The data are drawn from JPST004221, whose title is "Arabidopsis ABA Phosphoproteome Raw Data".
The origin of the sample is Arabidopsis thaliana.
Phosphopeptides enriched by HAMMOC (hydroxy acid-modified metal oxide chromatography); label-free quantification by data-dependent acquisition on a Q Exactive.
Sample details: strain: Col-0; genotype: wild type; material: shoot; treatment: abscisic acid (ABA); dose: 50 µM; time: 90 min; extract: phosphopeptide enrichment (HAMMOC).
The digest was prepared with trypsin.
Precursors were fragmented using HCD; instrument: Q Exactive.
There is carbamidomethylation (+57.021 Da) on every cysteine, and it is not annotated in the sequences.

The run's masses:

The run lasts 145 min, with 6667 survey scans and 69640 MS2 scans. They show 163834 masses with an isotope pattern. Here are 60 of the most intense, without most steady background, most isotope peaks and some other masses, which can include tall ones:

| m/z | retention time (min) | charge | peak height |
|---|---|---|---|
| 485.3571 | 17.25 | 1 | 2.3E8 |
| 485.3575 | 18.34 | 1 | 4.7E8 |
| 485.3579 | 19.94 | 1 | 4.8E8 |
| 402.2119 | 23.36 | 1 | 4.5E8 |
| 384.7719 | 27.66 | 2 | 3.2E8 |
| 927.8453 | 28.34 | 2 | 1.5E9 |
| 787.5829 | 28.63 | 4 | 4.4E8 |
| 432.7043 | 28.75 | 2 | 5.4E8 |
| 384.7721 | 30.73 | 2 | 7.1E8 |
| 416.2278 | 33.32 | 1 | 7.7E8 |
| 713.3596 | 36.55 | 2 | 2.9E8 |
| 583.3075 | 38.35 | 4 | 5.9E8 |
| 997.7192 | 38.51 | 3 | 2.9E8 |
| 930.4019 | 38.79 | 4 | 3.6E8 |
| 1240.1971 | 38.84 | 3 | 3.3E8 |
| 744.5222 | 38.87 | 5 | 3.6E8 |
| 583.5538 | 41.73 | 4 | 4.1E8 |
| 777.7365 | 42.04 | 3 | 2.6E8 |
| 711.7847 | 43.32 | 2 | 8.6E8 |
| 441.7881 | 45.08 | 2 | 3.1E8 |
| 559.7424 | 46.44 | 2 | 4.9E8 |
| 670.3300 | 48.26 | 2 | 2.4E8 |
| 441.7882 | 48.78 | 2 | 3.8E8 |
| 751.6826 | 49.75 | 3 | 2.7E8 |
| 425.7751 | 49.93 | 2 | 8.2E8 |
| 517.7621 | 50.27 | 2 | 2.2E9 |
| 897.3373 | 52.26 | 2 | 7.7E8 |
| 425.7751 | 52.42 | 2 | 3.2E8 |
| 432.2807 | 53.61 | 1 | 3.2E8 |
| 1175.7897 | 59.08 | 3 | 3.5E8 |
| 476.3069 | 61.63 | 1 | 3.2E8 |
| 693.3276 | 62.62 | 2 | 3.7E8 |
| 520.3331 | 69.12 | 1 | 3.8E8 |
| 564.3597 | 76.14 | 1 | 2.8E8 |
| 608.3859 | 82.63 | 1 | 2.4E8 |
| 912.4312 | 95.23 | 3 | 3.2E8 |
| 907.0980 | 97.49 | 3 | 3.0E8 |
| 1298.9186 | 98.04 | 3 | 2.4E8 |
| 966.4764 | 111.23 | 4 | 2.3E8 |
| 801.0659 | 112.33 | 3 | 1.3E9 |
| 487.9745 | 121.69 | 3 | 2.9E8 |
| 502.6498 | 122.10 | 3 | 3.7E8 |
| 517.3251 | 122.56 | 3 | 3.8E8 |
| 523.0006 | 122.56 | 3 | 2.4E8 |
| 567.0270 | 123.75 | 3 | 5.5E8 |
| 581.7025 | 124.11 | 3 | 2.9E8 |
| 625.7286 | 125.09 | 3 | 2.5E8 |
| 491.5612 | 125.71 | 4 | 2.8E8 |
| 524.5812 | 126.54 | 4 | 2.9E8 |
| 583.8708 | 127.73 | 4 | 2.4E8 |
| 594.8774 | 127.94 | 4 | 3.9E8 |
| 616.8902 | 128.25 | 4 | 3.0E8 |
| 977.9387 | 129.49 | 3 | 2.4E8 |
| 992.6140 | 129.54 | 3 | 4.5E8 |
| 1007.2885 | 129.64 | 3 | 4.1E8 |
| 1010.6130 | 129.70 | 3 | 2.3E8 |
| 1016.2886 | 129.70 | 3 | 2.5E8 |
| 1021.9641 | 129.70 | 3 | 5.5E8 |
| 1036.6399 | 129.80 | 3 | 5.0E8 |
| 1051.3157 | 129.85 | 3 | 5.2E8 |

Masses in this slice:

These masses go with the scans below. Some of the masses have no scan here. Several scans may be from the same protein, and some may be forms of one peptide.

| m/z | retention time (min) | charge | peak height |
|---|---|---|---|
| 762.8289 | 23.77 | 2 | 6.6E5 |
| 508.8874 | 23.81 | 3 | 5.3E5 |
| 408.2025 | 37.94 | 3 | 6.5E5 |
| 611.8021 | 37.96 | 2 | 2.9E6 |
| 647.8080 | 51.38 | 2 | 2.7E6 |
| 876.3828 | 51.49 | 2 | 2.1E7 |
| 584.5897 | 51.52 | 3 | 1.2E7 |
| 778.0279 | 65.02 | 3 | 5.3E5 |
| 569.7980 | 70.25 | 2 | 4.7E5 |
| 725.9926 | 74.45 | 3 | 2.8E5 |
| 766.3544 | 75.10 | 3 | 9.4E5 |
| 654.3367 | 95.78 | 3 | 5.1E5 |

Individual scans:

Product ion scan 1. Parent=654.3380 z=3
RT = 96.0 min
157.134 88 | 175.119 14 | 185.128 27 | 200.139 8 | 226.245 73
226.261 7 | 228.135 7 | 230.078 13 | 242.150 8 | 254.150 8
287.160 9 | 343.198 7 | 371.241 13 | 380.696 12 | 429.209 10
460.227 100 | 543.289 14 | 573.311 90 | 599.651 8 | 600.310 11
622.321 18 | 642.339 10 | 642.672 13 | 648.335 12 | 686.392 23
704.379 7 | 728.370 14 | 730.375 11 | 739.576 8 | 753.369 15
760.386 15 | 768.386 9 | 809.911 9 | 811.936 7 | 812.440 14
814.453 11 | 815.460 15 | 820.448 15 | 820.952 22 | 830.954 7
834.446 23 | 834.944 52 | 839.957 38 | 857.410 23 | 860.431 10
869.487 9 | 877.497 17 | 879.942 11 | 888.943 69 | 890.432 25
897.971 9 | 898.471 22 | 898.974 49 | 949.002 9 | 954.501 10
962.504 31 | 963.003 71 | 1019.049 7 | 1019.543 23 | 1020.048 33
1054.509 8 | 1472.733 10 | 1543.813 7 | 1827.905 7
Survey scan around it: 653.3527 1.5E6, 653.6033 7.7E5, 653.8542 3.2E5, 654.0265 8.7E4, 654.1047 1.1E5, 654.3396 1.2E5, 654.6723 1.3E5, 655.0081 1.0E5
Peaks accounted for: {"157.134": "a2", "175.119": "y1", "185.128": "b2", "242.150": "b3", "343.198": "b4", "371.241": "y3", "648.335": "prec-H2O+++", "704.379": "y12-H3PO4++", "753.369": "y12++", "809.911": "y13++", "839.957": "y15-H3PO4++", "860.431": "y14++", "879.942": "y15-H2O++", "888.943": "y15++", "1054.509": "y8"}
Suggested sequence: AIGTLLNSHFLQQS[+79.9663]PVR
Reliability: fairly high, 90%
Source protein: ADP-ribosylation factor GTPase-activating protein AGD4 (AGD4, Q9SMX5)

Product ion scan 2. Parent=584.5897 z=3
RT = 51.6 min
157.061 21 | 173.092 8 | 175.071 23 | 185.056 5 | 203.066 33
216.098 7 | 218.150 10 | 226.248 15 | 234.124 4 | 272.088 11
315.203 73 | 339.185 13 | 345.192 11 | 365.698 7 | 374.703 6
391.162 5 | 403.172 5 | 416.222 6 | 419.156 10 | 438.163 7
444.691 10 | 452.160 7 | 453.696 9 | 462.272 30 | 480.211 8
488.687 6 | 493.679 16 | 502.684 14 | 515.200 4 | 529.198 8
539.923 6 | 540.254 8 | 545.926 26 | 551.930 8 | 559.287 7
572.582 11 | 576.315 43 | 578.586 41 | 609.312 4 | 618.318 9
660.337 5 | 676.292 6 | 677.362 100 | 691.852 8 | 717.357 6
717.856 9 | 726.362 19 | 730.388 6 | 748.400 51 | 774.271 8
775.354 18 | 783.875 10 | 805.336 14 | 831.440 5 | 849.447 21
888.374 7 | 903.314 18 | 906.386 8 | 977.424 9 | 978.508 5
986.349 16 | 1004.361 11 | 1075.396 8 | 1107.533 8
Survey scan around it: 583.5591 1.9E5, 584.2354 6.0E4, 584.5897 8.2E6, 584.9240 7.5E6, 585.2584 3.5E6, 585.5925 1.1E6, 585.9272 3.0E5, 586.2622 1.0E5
Peaks accounted for: {"173.092": "int(TA)", "175.071": "a2", "185.056": "b2-H2O", "203.066": "b2", "216.098": "int(TN)", "218.150": "y2", "272.088": "b3-H3PO4", "315.203": "y3", "339.185": "y6++", "365.698": "y7-H2O++", "374.703": "y7++", "403.172": "b7-H3PO4++", "416.222": "y8-H2O++", "419.156": "b4-H3PO4", "452.160": "b7++", "453.696": "b8-H3PO4++", "462.272": "y4", "493.679": "b8-H2O++", "502.684": "b8++", "529.198": "b9-H2O++", "551.930": "prec-H3PO4+++", "559.287": "y5-NH3", "576.315": "y5", "578.586": "prec-H2O+++", "609.312": "y11-H2O++", "618.318": "y11++", "660.337": "y6-NH3", "676.292": "b6-H3PO4", "677.362": "y6", "691.852": "y12++", "726.362": "y13-H3PO4++", "730.388": "y7-H2O", "748.400": "y7", "774.271": "b6", "775.354": "y13++", "783.875": "y14-H3PO4++", "805.336": "b7-H3PO4", "831.440": "y8-H2O", "849.447": "y8", "903.314": "b7", "906.386": "b8-H3PO4", "977.424": "b9-H3PO4", "986.349": "b8-H2O", "1004.361": "b8", "1075.396": "b9", "1107.533": "y10"}
Suggested sequence: SDS[+79.9663]FKEETATNFPAK
Reliability: high, 99%
Source protein: Uncharacterized protein (AXX17_At4g16310, A0A178UZF5)

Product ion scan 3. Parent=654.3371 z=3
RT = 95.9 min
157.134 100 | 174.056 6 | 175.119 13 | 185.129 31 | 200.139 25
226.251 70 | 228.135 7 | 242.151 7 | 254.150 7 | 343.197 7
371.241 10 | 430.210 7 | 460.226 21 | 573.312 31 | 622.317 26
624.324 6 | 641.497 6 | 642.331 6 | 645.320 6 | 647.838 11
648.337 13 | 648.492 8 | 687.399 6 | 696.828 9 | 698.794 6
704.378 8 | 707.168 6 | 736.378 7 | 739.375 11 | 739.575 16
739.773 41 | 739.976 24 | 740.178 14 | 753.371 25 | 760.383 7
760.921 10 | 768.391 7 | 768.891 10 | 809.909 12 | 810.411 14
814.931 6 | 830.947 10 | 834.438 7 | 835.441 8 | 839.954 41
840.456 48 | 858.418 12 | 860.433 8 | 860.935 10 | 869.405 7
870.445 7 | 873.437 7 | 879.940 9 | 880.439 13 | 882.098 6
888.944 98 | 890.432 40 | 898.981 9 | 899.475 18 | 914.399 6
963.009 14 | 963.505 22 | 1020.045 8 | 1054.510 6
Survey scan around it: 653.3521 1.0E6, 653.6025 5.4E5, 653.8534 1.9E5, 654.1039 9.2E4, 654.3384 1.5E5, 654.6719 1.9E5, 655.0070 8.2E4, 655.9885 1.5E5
The same precursor as scan 1 and at about the same time. Shared peaks include scan 1's b4, y1, y3, y8, y12++, y13++, y14++ and y15++.
Peaks accounted for: {"157.134": "a2", "175.119": "y1", "185.129": "b2", "200.139": "int(LN-CO)", "228.135": "int(LN)", "242.151": "b3", "343.197": "b4", "371.241": "y3", "647.838": "y11-H3PO4++", "648.337": "prec-H2O+++", "696.828": "y11++", "704.378": "y12-H3PO4++", "753.371": "y12++", "760.921": "y13-H3PO4++", "809.909": "y13++", "810.411": "y13++ 13C", "839.954": "y15-H3PO4++", "840.456": "y15-H3PO4++ 13C", "860.433": "y14++", "860.935": "y14++ 13C", "879.940": "y15-H2O++", "880.439": "y15-NH3++", "888.944": "y15++", "1054.510": "y8"}
Suggested sequence: AIGTLLNSHFLQQS[+79.9663]PVR
Reliability: high, 99%
Source protein: ADP-ribosylation factor GTPase-activating protein AGD4 (AGD4, Q9SMX5)

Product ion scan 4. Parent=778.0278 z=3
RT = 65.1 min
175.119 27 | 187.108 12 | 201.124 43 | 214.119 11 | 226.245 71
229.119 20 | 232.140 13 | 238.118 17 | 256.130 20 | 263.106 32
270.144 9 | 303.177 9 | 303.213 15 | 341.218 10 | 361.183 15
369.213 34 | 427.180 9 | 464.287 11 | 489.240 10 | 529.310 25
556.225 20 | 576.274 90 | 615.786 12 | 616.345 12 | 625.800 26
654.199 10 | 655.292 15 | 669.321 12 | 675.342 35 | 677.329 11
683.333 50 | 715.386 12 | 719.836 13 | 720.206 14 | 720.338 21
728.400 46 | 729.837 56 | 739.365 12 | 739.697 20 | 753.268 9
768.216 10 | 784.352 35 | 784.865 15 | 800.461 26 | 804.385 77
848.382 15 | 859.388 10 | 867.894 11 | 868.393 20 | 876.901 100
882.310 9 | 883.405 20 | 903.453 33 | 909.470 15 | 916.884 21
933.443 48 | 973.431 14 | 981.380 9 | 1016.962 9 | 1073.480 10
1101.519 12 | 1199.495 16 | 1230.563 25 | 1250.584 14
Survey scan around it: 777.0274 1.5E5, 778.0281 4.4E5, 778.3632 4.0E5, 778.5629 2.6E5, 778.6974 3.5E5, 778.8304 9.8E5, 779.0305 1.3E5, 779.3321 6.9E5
Peaks accounted for: {"175.119": "y1", "187.108": "b2", "256.130": "b3-H3PO4", "303.213": "y2", "369.213": "b4-H3PO4", "529.310": "y4", "625.800": "y10++", "669.321": "y11++", "715.386": "y5", "719.836": "y12++", "720.338": "y12++ 13C", "784.352": "y13++", "848.382": "y14++", "867.894": "y15-H2O++", "868.393": "y15-NH3++", "876.901": "y15++", "909.470": "y7", "933.443": "y16++", "1073.480": "y18++", "1250.584": "y10"}
Suggested sequence: VSS[+79.9663]ILGQETSPEDGHWPEKR
Reliability: fairly high, 95%
Source protein: Uncharacterized protein (AXX17_At4g16310, A0A178UZF5)

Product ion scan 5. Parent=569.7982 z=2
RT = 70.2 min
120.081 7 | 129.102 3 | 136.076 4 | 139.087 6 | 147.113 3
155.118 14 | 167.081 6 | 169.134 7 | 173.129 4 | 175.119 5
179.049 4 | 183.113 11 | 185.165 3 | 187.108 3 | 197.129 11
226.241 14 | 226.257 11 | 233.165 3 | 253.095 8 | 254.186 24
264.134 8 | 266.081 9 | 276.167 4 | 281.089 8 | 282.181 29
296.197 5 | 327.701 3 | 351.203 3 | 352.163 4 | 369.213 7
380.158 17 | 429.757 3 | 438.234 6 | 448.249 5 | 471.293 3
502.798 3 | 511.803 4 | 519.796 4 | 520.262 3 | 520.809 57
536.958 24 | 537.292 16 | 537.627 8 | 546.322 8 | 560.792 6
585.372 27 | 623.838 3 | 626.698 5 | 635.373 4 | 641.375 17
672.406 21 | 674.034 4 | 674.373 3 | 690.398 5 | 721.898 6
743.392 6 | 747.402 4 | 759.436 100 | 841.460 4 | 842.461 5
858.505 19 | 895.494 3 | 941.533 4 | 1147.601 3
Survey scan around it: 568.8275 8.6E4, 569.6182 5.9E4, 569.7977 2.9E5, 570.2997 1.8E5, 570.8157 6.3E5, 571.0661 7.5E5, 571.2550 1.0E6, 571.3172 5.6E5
Peaks accounted for: {"175.119": "y1", "183.113": "b2-H3PO4", "187.108": "int(VS)", "253.095": "a2", "276.167": "y2", "281.089": "b2", "282.181": "b3-H3PO4", "327.701": "y6-H2O++", "352.163": "a3", "369.213": "b4-H3PO4", "380.158": "b3", "429.757": "y8++", "471.293": "y4-NH3", "520.809": "prec-H3PO4++", "560.792": "prec-H2O++", "585.372": "y5", "672.406": "y6", "759.436": "y7", "858.505": "y8"}
Suggested sequence: S[+79.9663]LVSSPLVTR
Reliability: high, 99%
Source protein: Uncharacterized protein (AXX17_At4g16310, A0A178UZF5)

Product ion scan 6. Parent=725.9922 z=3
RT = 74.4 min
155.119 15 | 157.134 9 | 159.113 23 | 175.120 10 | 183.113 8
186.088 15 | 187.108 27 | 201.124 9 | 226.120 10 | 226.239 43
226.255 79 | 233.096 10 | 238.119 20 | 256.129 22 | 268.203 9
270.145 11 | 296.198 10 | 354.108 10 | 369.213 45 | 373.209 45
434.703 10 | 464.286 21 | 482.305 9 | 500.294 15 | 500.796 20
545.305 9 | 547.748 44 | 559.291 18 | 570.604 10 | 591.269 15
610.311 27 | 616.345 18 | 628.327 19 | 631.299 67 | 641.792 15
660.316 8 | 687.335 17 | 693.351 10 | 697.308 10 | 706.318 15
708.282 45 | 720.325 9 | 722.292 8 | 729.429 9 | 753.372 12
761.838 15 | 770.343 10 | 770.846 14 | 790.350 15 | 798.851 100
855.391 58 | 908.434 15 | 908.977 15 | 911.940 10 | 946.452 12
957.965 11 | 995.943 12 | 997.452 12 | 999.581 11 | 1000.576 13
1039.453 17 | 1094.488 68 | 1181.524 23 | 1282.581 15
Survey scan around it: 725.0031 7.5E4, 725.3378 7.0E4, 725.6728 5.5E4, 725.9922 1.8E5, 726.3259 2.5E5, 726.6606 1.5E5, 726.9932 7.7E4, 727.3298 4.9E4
Relative to scan 4, the neutral mass is about 156.11 Da lighter. Recurring here: that scan's b2. Shifted by that mass, divided by the ion's charge: that scan's y4 to 373.209 (y3 here), y5 to 559.291 (y4 here), y7 to 753.372 (y6 here), y10 to 1094.488 (y9 here), y10++ to 547.748 (y9++ here).
Peaks accounted for: {"159.113": "a2", "186.088": "int(GQ)", "187.108": "b2", "256.129": "b3-H3PO4", "354.108": "b3", "369.213": "b4-H3PO4", "373.209": "y3", "434.703": "y7++", "482.305": "b5-H3PO4", "547.748": "y9++", "559.291": "y4", "591.269": "y10++", "641.792": "y11++", "697.308": "y12-H2O++", "706.318": "y12++", "720.325": "prec-NH3+++", "722.292": "int(PEDGHW)", "753.372": "y6", "761.838": "y13-NH3++", "770.343": "y13++", "770.846": "y13++ 13C", "790.350": "y14-NH3++", "798.851": "y14++", "855.391": "y15++", "911.940": "y16++", "946.452": "y17-H3PO4++", "997.452": "y8", "1094.488": "y9", "1181.524": "y10", "1282.581": "y11"}
Suggested sequence: VSS[+79.9663]ILGQETSPEDGHWPEK
Reliability: fairly high, 95%
Source protein: Uncharacterized protein (AXX17_At4g16310, A0A178UZF5)

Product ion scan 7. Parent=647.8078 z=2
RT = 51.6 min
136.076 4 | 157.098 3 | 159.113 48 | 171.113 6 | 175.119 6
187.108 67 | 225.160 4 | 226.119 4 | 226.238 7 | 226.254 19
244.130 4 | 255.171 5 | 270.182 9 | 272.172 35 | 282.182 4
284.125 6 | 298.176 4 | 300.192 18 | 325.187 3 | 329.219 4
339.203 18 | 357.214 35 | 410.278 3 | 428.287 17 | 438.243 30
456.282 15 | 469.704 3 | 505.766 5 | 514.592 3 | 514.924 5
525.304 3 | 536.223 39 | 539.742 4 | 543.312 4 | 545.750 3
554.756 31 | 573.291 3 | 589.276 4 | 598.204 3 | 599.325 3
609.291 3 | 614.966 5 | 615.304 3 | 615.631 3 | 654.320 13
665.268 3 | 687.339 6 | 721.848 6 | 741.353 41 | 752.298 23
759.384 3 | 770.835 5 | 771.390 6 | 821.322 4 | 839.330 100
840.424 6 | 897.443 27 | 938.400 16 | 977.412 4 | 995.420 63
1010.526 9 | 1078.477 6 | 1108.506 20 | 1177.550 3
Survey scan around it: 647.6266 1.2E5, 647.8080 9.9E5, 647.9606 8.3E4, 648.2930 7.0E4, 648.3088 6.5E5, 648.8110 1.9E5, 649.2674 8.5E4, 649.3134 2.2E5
Peaks accounted for: {"157.098": "int(GV)", "159.113": "a2", "171.113": "int(LG)", "175.119": "y1", "187.108": "b2", "226.119": "int(GVS-H2O)", "244.130": "int(GVS)", "270.182": "int(VLG)", "272.172": "y2", "282.182": "b3-H2O", "300.192": "b3", "329.219": "a4", "339.203": "b4-H2O", "357.214": "b4", "428.287": "a5", "438.243": "y4-H3PO4", "456.282": "b5", "469.704": "y8++", "505.766": "y10-H3PO4++", "525.304": "b6-H2O", "536.223": "y4", "543.312": "b6", "545.750": "y10-H2O++", "554.756": "y10++", "654.320": "y6-H3PO4", "665.268": "y5", "741.353": "y7-H3PO4", "752.298": "y6", "759.384": "b8", "821.322": "y7-H2O", "839.330": "y7", "840.424": "y8-H3PO4", "897.443": "y9-H3PO4", "938.400": "y8", "977.412": "y9-H2O", "995.420": "y9", "1010.526": "y10-H3PO4", "1108.506": "y10"}
Suggested sequence: SVLGVSSEPS[+79.9663]PR
Reliability: high, 99%
Source protein: Zinc finger CCCH domain-containing protein 44 (C24_LOCUS15355, A0A5S9XKI0)

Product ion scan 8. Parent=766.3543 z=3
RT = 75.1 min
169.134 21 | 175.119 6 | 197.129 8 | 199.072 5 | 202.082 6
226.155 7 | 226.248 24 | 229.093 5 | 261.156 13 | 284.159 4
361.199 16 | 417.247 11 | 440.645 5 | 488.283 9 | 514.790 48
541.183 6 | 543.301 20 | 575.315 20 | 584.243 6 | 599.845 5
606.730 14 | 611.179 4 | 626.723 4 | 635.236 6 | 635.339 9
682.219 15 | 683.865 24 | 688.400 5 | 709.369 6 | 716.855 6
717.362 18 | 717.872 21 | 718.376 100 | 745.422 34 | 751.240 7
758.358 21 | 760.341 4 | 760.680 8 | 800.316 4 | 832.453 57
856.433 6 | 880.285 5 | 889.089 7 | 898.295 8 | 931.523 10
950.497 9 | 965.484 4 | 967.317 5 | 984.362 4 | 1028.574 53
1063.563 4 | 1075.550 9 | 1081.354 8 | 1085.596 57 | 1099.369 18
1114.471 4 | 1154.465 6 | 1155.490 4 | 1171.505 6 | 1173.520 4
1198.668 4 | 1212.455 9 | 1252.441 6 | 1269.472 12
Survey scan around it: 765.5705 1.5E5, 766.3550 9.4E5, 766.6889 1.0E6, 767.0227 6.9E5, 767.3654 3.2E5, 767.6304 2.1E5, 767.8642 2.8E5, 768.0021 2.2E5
Peaks accounted for: {"169.134": "int(PV-CO)", "197.129": "int(PV)", "202.082": "int(SN)", "229.093": "b2", "261.156": "y2", "284.159": "int(PVS)", "417.247": "y4", "488.283": "y5", "514.790": "y11++", "543.301": "y12++", "575.315": "y6", "584.243": "b6-H3PO4", "599.845": "y13++", "611.179": "b5", "682.219": "b6", "688.400": "y7", "745.422": "y8", "751.240": "b7-H2O", "760.341": "prec-H2O+++", "760.680": "prec-NH3+++", "800.316": "b8-H3PO4", "832.453": "y9", "880.285": "b8-H2O", "898.295": "b8", "931.523": "y10", "967.317": "b9-H2O", "1028.574": "y11", "1081.354": "b10-H2O", "1085.596": "y12", "1099.369": "b10", "1114.471": "b11-H3PO4", "1171.505": "b12-H3PO4", "1212.455": "b11", "1252.441": "b12-NH3", "1269.472": "b12"}
Suggested sequence: NNTS[+79.9663]NASESNLGPVSGLSAGVNK
Reliability: low, 60%
Lower-ranked matches: NNT[+79.9663]SNASESNLGPVSGLSAGVNK - very low, 35%
Source protein: Uncharacterized protein (AXX17_At4g16310, A0A178UZF5)

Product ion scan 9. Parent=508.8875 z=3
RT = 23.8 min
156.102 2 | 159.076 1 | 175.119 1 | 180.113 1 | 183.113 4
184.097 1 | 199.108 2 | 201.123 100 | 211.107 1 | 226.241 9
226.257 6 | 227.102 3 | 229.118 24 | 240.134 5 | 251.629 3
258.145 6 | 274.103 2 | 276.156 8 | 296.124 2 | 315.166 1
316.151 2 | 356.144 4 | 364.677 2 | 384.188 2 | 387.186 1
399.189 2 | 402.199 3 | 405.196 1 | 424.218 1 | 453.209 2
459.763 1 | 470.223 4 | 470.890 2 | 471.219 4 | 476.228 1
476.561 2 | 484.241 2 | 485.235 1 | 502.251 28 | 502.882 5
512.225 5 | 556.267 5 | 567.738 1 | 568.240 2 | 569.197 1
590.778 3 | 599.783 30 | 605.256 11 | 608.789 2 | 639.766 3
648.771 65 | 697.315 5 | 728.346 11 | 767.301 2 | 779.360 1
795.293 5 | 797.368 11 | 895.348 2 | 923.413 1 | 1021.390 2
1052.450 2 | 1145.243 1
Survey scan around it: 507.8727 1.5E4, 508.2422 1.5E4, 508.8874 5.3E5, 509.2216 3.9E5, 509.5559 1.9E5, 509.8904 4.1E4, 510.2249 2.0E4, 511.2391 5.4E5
Peaks accounted for: {"199.108": "int(PE-CO)", "201.123": "a2", "211.107": "b2-H2O", "227.102": "int(PE)", "229.118": "b2", "251.629": "y4++", "258.145": "y2-H2O", "274.103": "int(SGE)", "276.156": "y2", "315.166": "int(GEK)", "316.151": "b3", "356.144": "int(EPE)", "364.677": "y6++", "387.186": "y3-H2O", "399.189": "y7-H3PO4++", "402.199": "int(SGEK)", "405.196": "y3", "476.228": "prec-H3PO4+++", "476.561": "prec-H3PO4+++ 13C", "484.241": "y4-H2O", "502.251": "y4", "502.882": "prec-H2O+++", "512.225": "y8++", "556.267": "y10-H3PO4++", "567.738": "y9-H2O++", "568.240": "y9-H2O++ 13C", "599.783": "y11-H3PO4++", "605.256": "y10++", "639.766": "y11-H2O++", "648.771": "y11++", "728.346": "y6", "797.368": "y7-H3PO4", "895.348": "y7"}
Suggested sequence: DLSGEKS[+79.9663]PEPEEK
Reliability: high, 99%
Source protein: Lysine-specific demethylase JMJ25 (JMJ25, Q9SSE9)

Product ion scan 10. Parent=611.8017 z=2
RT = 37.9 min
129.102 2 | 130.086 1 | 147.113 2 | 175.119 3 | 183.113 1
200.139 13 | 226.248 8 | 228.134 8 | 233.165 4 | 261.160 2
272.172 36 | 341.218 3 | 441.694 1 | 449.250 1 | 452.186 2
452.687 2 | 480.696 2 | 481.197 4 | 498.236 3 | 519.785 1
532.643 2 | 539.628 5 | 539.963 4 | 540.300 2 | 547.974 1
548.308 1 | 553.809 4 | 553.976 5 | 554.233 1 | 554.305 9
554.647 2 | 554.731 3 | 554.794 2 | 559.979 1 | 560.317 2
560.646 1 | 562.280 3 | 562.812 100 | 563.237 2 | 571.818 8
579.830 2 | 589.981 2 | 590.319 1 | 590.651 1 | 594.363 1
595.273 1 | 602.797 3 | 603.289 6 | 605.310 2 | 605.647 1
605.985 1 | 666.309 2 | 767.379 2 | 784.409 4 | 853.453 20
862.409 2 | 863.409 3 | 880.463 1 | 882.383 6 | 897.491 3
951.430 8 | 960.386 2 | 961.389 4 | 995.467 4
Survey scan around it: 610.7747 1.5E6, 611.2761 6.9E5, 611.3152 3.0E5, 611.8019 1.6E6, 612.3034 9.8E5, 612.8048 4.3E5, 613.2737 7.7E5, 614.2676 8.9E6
Peaks accounted for: {"175.119": "y1", "200.139": "a2", "228.134": "b2", "272.172": "y2", "341.218": "b3", "441.694": "y7++", "449.250": "y8-H3PO4++", "498.236": "y8++", "562.812": "prec-H3PO4++", "595.273": "y4", "602.797": "prec-H2O++", "603.289": "prec-NH3++", "666.309": "y5", "784.409": "y7-H3PO4", "853.453": "b8-H3PO4", "882.383": "y7", "897.491": "y8-H3PO4", "951.430": "b8", "995.467": "y8"}
Suggested sequence: NLLSEARS[+79.9663]PR
Reliability: high, 99%
Source protein: Uncharacterized protein (AXX17_At4g16310, A0A178UZF5)

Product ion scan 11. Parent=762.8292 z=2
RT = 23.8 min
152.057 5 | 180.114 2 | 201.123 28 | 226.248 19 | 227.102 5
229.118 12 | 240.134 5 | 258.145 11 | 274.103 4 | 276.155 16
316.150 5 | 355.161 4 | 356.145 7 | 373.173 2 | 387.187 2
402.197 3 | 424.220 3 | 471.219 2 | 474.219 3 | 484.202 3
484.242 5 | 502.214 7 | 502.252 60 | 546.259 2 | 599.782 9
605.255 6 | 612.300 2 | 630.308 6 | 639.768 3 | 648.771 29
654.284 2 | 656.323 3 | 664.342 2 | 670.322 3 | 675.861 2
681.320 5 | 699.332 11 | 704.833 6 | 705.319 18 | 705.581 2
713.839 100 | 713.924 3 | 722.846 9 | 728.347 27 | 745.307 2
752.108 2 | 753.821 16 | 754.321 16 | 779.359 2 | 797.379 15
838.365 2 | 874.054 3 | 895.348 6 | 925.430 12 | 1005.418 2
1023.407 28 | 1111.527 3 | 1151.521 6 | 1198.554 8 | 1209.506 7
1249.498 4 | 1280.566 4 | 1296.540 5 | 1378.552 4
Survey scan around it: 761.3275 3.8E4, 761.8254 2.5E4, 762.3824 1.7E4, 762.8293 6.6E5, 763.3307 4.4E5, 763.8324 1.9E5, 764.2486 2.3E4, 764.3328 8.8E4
Same neutral mass as scan 9, in a different charge state and at about the same time. Recurring here: scan 9's b2, b3, y2, y4, y6, y7, y10++ and y11++.
Peaks accounted for: {"201.123": "a2", "227.102": "int(PE)", "229.118": "b2", "258.145": "y2-H2O", "274.103": "int(SGE)", "276.155": "y2", "316.150": "b3", "355.161": "b4-H2O", "356.145": "int(EPE)", "373.173": "b4", "387.187": "y3-H2O", "402.197": "int(SGEK)", "474.219": "a5", "484.202": "b5-H2O", "484.242": "y4-H2O", "502.214": "b5", "502.252": "y4", "599.782": "y11-H3PO4++", "605.255": "y10++", "612.300": "b6-H2O", "630.308": "b6", "639.768": "y11-H2O++", "648.771": "y11++", "656.323": "y12-H3PO4++", "699.332": "b7-H3PO4", "705.319": "y12++", "713.839": "prec-H3PO4++", "728.347": "y6", "753.821": "prec-H2O++", "754.321": "prec-NH3++", "895.348": "y7", "925.430": "b9-H3PO4", "1005.418": "y8-H2O", "1023.407": "b9", "1111.527": "y10-H3PO4", "1151.521": "b11-H3PO4", "1198.554": "y11-H3PO4", "1209.506": "y10", "1249.498": "b11", "1280.566": "b12-H3PO4", "1296.540": "y11", "1378.552": "b12"}
Suggested sequence: DLSGEKS[+79.9663]PEPEEK
Reliability: high, 99%
Source protein: Lysine-specific demethylase JMJ25 (JMJ25, Q9SSE9)

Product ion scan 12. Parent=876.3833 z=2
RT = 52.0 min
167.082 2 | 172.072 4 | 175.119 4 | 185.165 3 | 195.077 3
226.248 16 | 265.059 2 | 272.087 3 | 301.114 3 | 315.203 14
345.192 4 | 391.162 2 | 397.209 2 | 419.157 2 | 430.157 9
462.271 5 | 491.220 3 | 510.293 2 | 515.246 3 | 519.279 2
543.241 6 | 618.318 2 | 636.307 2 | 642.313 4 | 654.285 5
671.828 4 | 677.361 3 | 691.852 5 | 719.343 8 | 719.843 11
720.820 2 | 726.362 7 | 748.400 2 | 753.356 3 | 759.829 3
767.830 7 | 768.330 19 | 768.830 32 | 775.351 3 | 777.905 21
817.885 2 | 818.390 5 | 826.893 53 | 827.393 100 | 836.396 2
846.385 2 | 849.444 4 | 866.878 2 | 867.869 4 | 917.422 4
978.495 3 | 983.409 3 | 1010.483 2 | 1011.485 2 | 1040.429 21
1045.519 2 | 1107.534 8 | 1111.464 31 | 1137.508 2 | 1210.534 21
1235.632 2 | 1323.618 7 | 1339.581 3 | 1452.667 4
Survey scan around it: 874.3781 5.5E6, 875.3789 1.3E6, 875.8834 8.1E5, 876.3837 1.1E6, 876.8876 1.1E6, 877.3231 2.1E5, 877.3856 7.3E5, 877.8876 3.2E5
The same neutral mass as scan 2, at another charge and at about the same time. Recurring here: that scan's y4, y6, y7, y8, y10, y11++, y12++ and y13++.
Peaks accounted for: {"272.087": "b3-H3PO4", "315.203": "y3", "419.157": "b4-H3PO4", "462.271": "y4", "618.318": "y11++", "677.361": "y6", "691.852": "y12++", "726.362": "y13-H3PO4++", "748.400": "y7", "775.351": "y13++", "827.393": "prec-H3PO4++", "849.444": "y8", "867.869": "prec-NH3++", "978.495": "y9", "1107.534": "y10", "1235.632": "y11", "1339.581": "b12-H3PO4"}
Suggested sequence: SDS[+79.9663]FKEETATNFPAK
Reliability: fairly high, 95%
Source protein: Uncharacterized protein (AXX17_At4g16310, A0A178UZF5)

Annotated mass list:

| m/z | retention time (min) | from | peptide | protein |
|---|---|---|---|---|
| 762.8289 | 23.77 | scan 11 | DLSGEKS[+79.9663]PEPEEK | JMJ25 |
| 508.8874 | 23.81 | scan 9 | DLSGEKS[+79.9663]PEPEEK | JMJ25 |
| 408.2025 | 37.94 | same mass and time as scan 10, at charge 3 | NLLSEARS[+79.9663]PR | Uncharacterized protein (A0A178UZF5) |
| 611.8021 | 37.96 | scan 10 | NLLSEARS[+79.9663]PR | Uncharacterized protein (A0A178UZF5) |
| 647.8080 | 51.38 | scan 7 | SVLGVSSEPS[+79.9663]PR | Zinc finger CCCH domain-containing protein 44 (A0A5S9XKI0) |
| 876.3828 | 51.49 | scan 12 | SDS[+79.9663]FKEETATNFPAK | Uncharacterized protein (A0A178UZF5) |
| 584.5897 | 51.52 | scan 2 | SDS[+79.9663]FKEETATNFPAK | Uncharacterized protein (A0A178UZF5) |
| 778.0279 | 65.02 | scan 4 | VSS[+79.9663]ILGQETSPEDGHWPEKR | Uncharacterized protein (A0A178UZF5) |
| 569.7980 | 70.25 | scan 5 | S[+79.9663]LVSSPLVTR | Uncharacterized protein (A0A178UZF5) |
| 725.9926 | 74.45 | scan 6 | VSS[+79.9663]ILGQETSPEDGHWPEK | Uncharacterized protein (A0A178UZF5) |
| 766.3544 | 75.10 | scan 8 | NNTS[+79.9663]NASESNLGPVSGLSAGVNK (site uncertain) | Uncharacterized protein (A0A178UZF5) |
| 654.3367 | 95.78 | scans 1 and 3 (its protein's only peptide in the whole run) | AIGTLLNSHFLQQS[+79.9663]PVR | AGD4 (rests on one peptide) |

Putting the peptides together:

- Scans 2, 4, 5, 6, 8, 10 and 12: 6 peptides of Uncharacterized protein (AXX17_At4g16310, A0A178UZF5). These scans cover residues 119-133, 640-672, 702-711 and 727-746 of its 785 residues.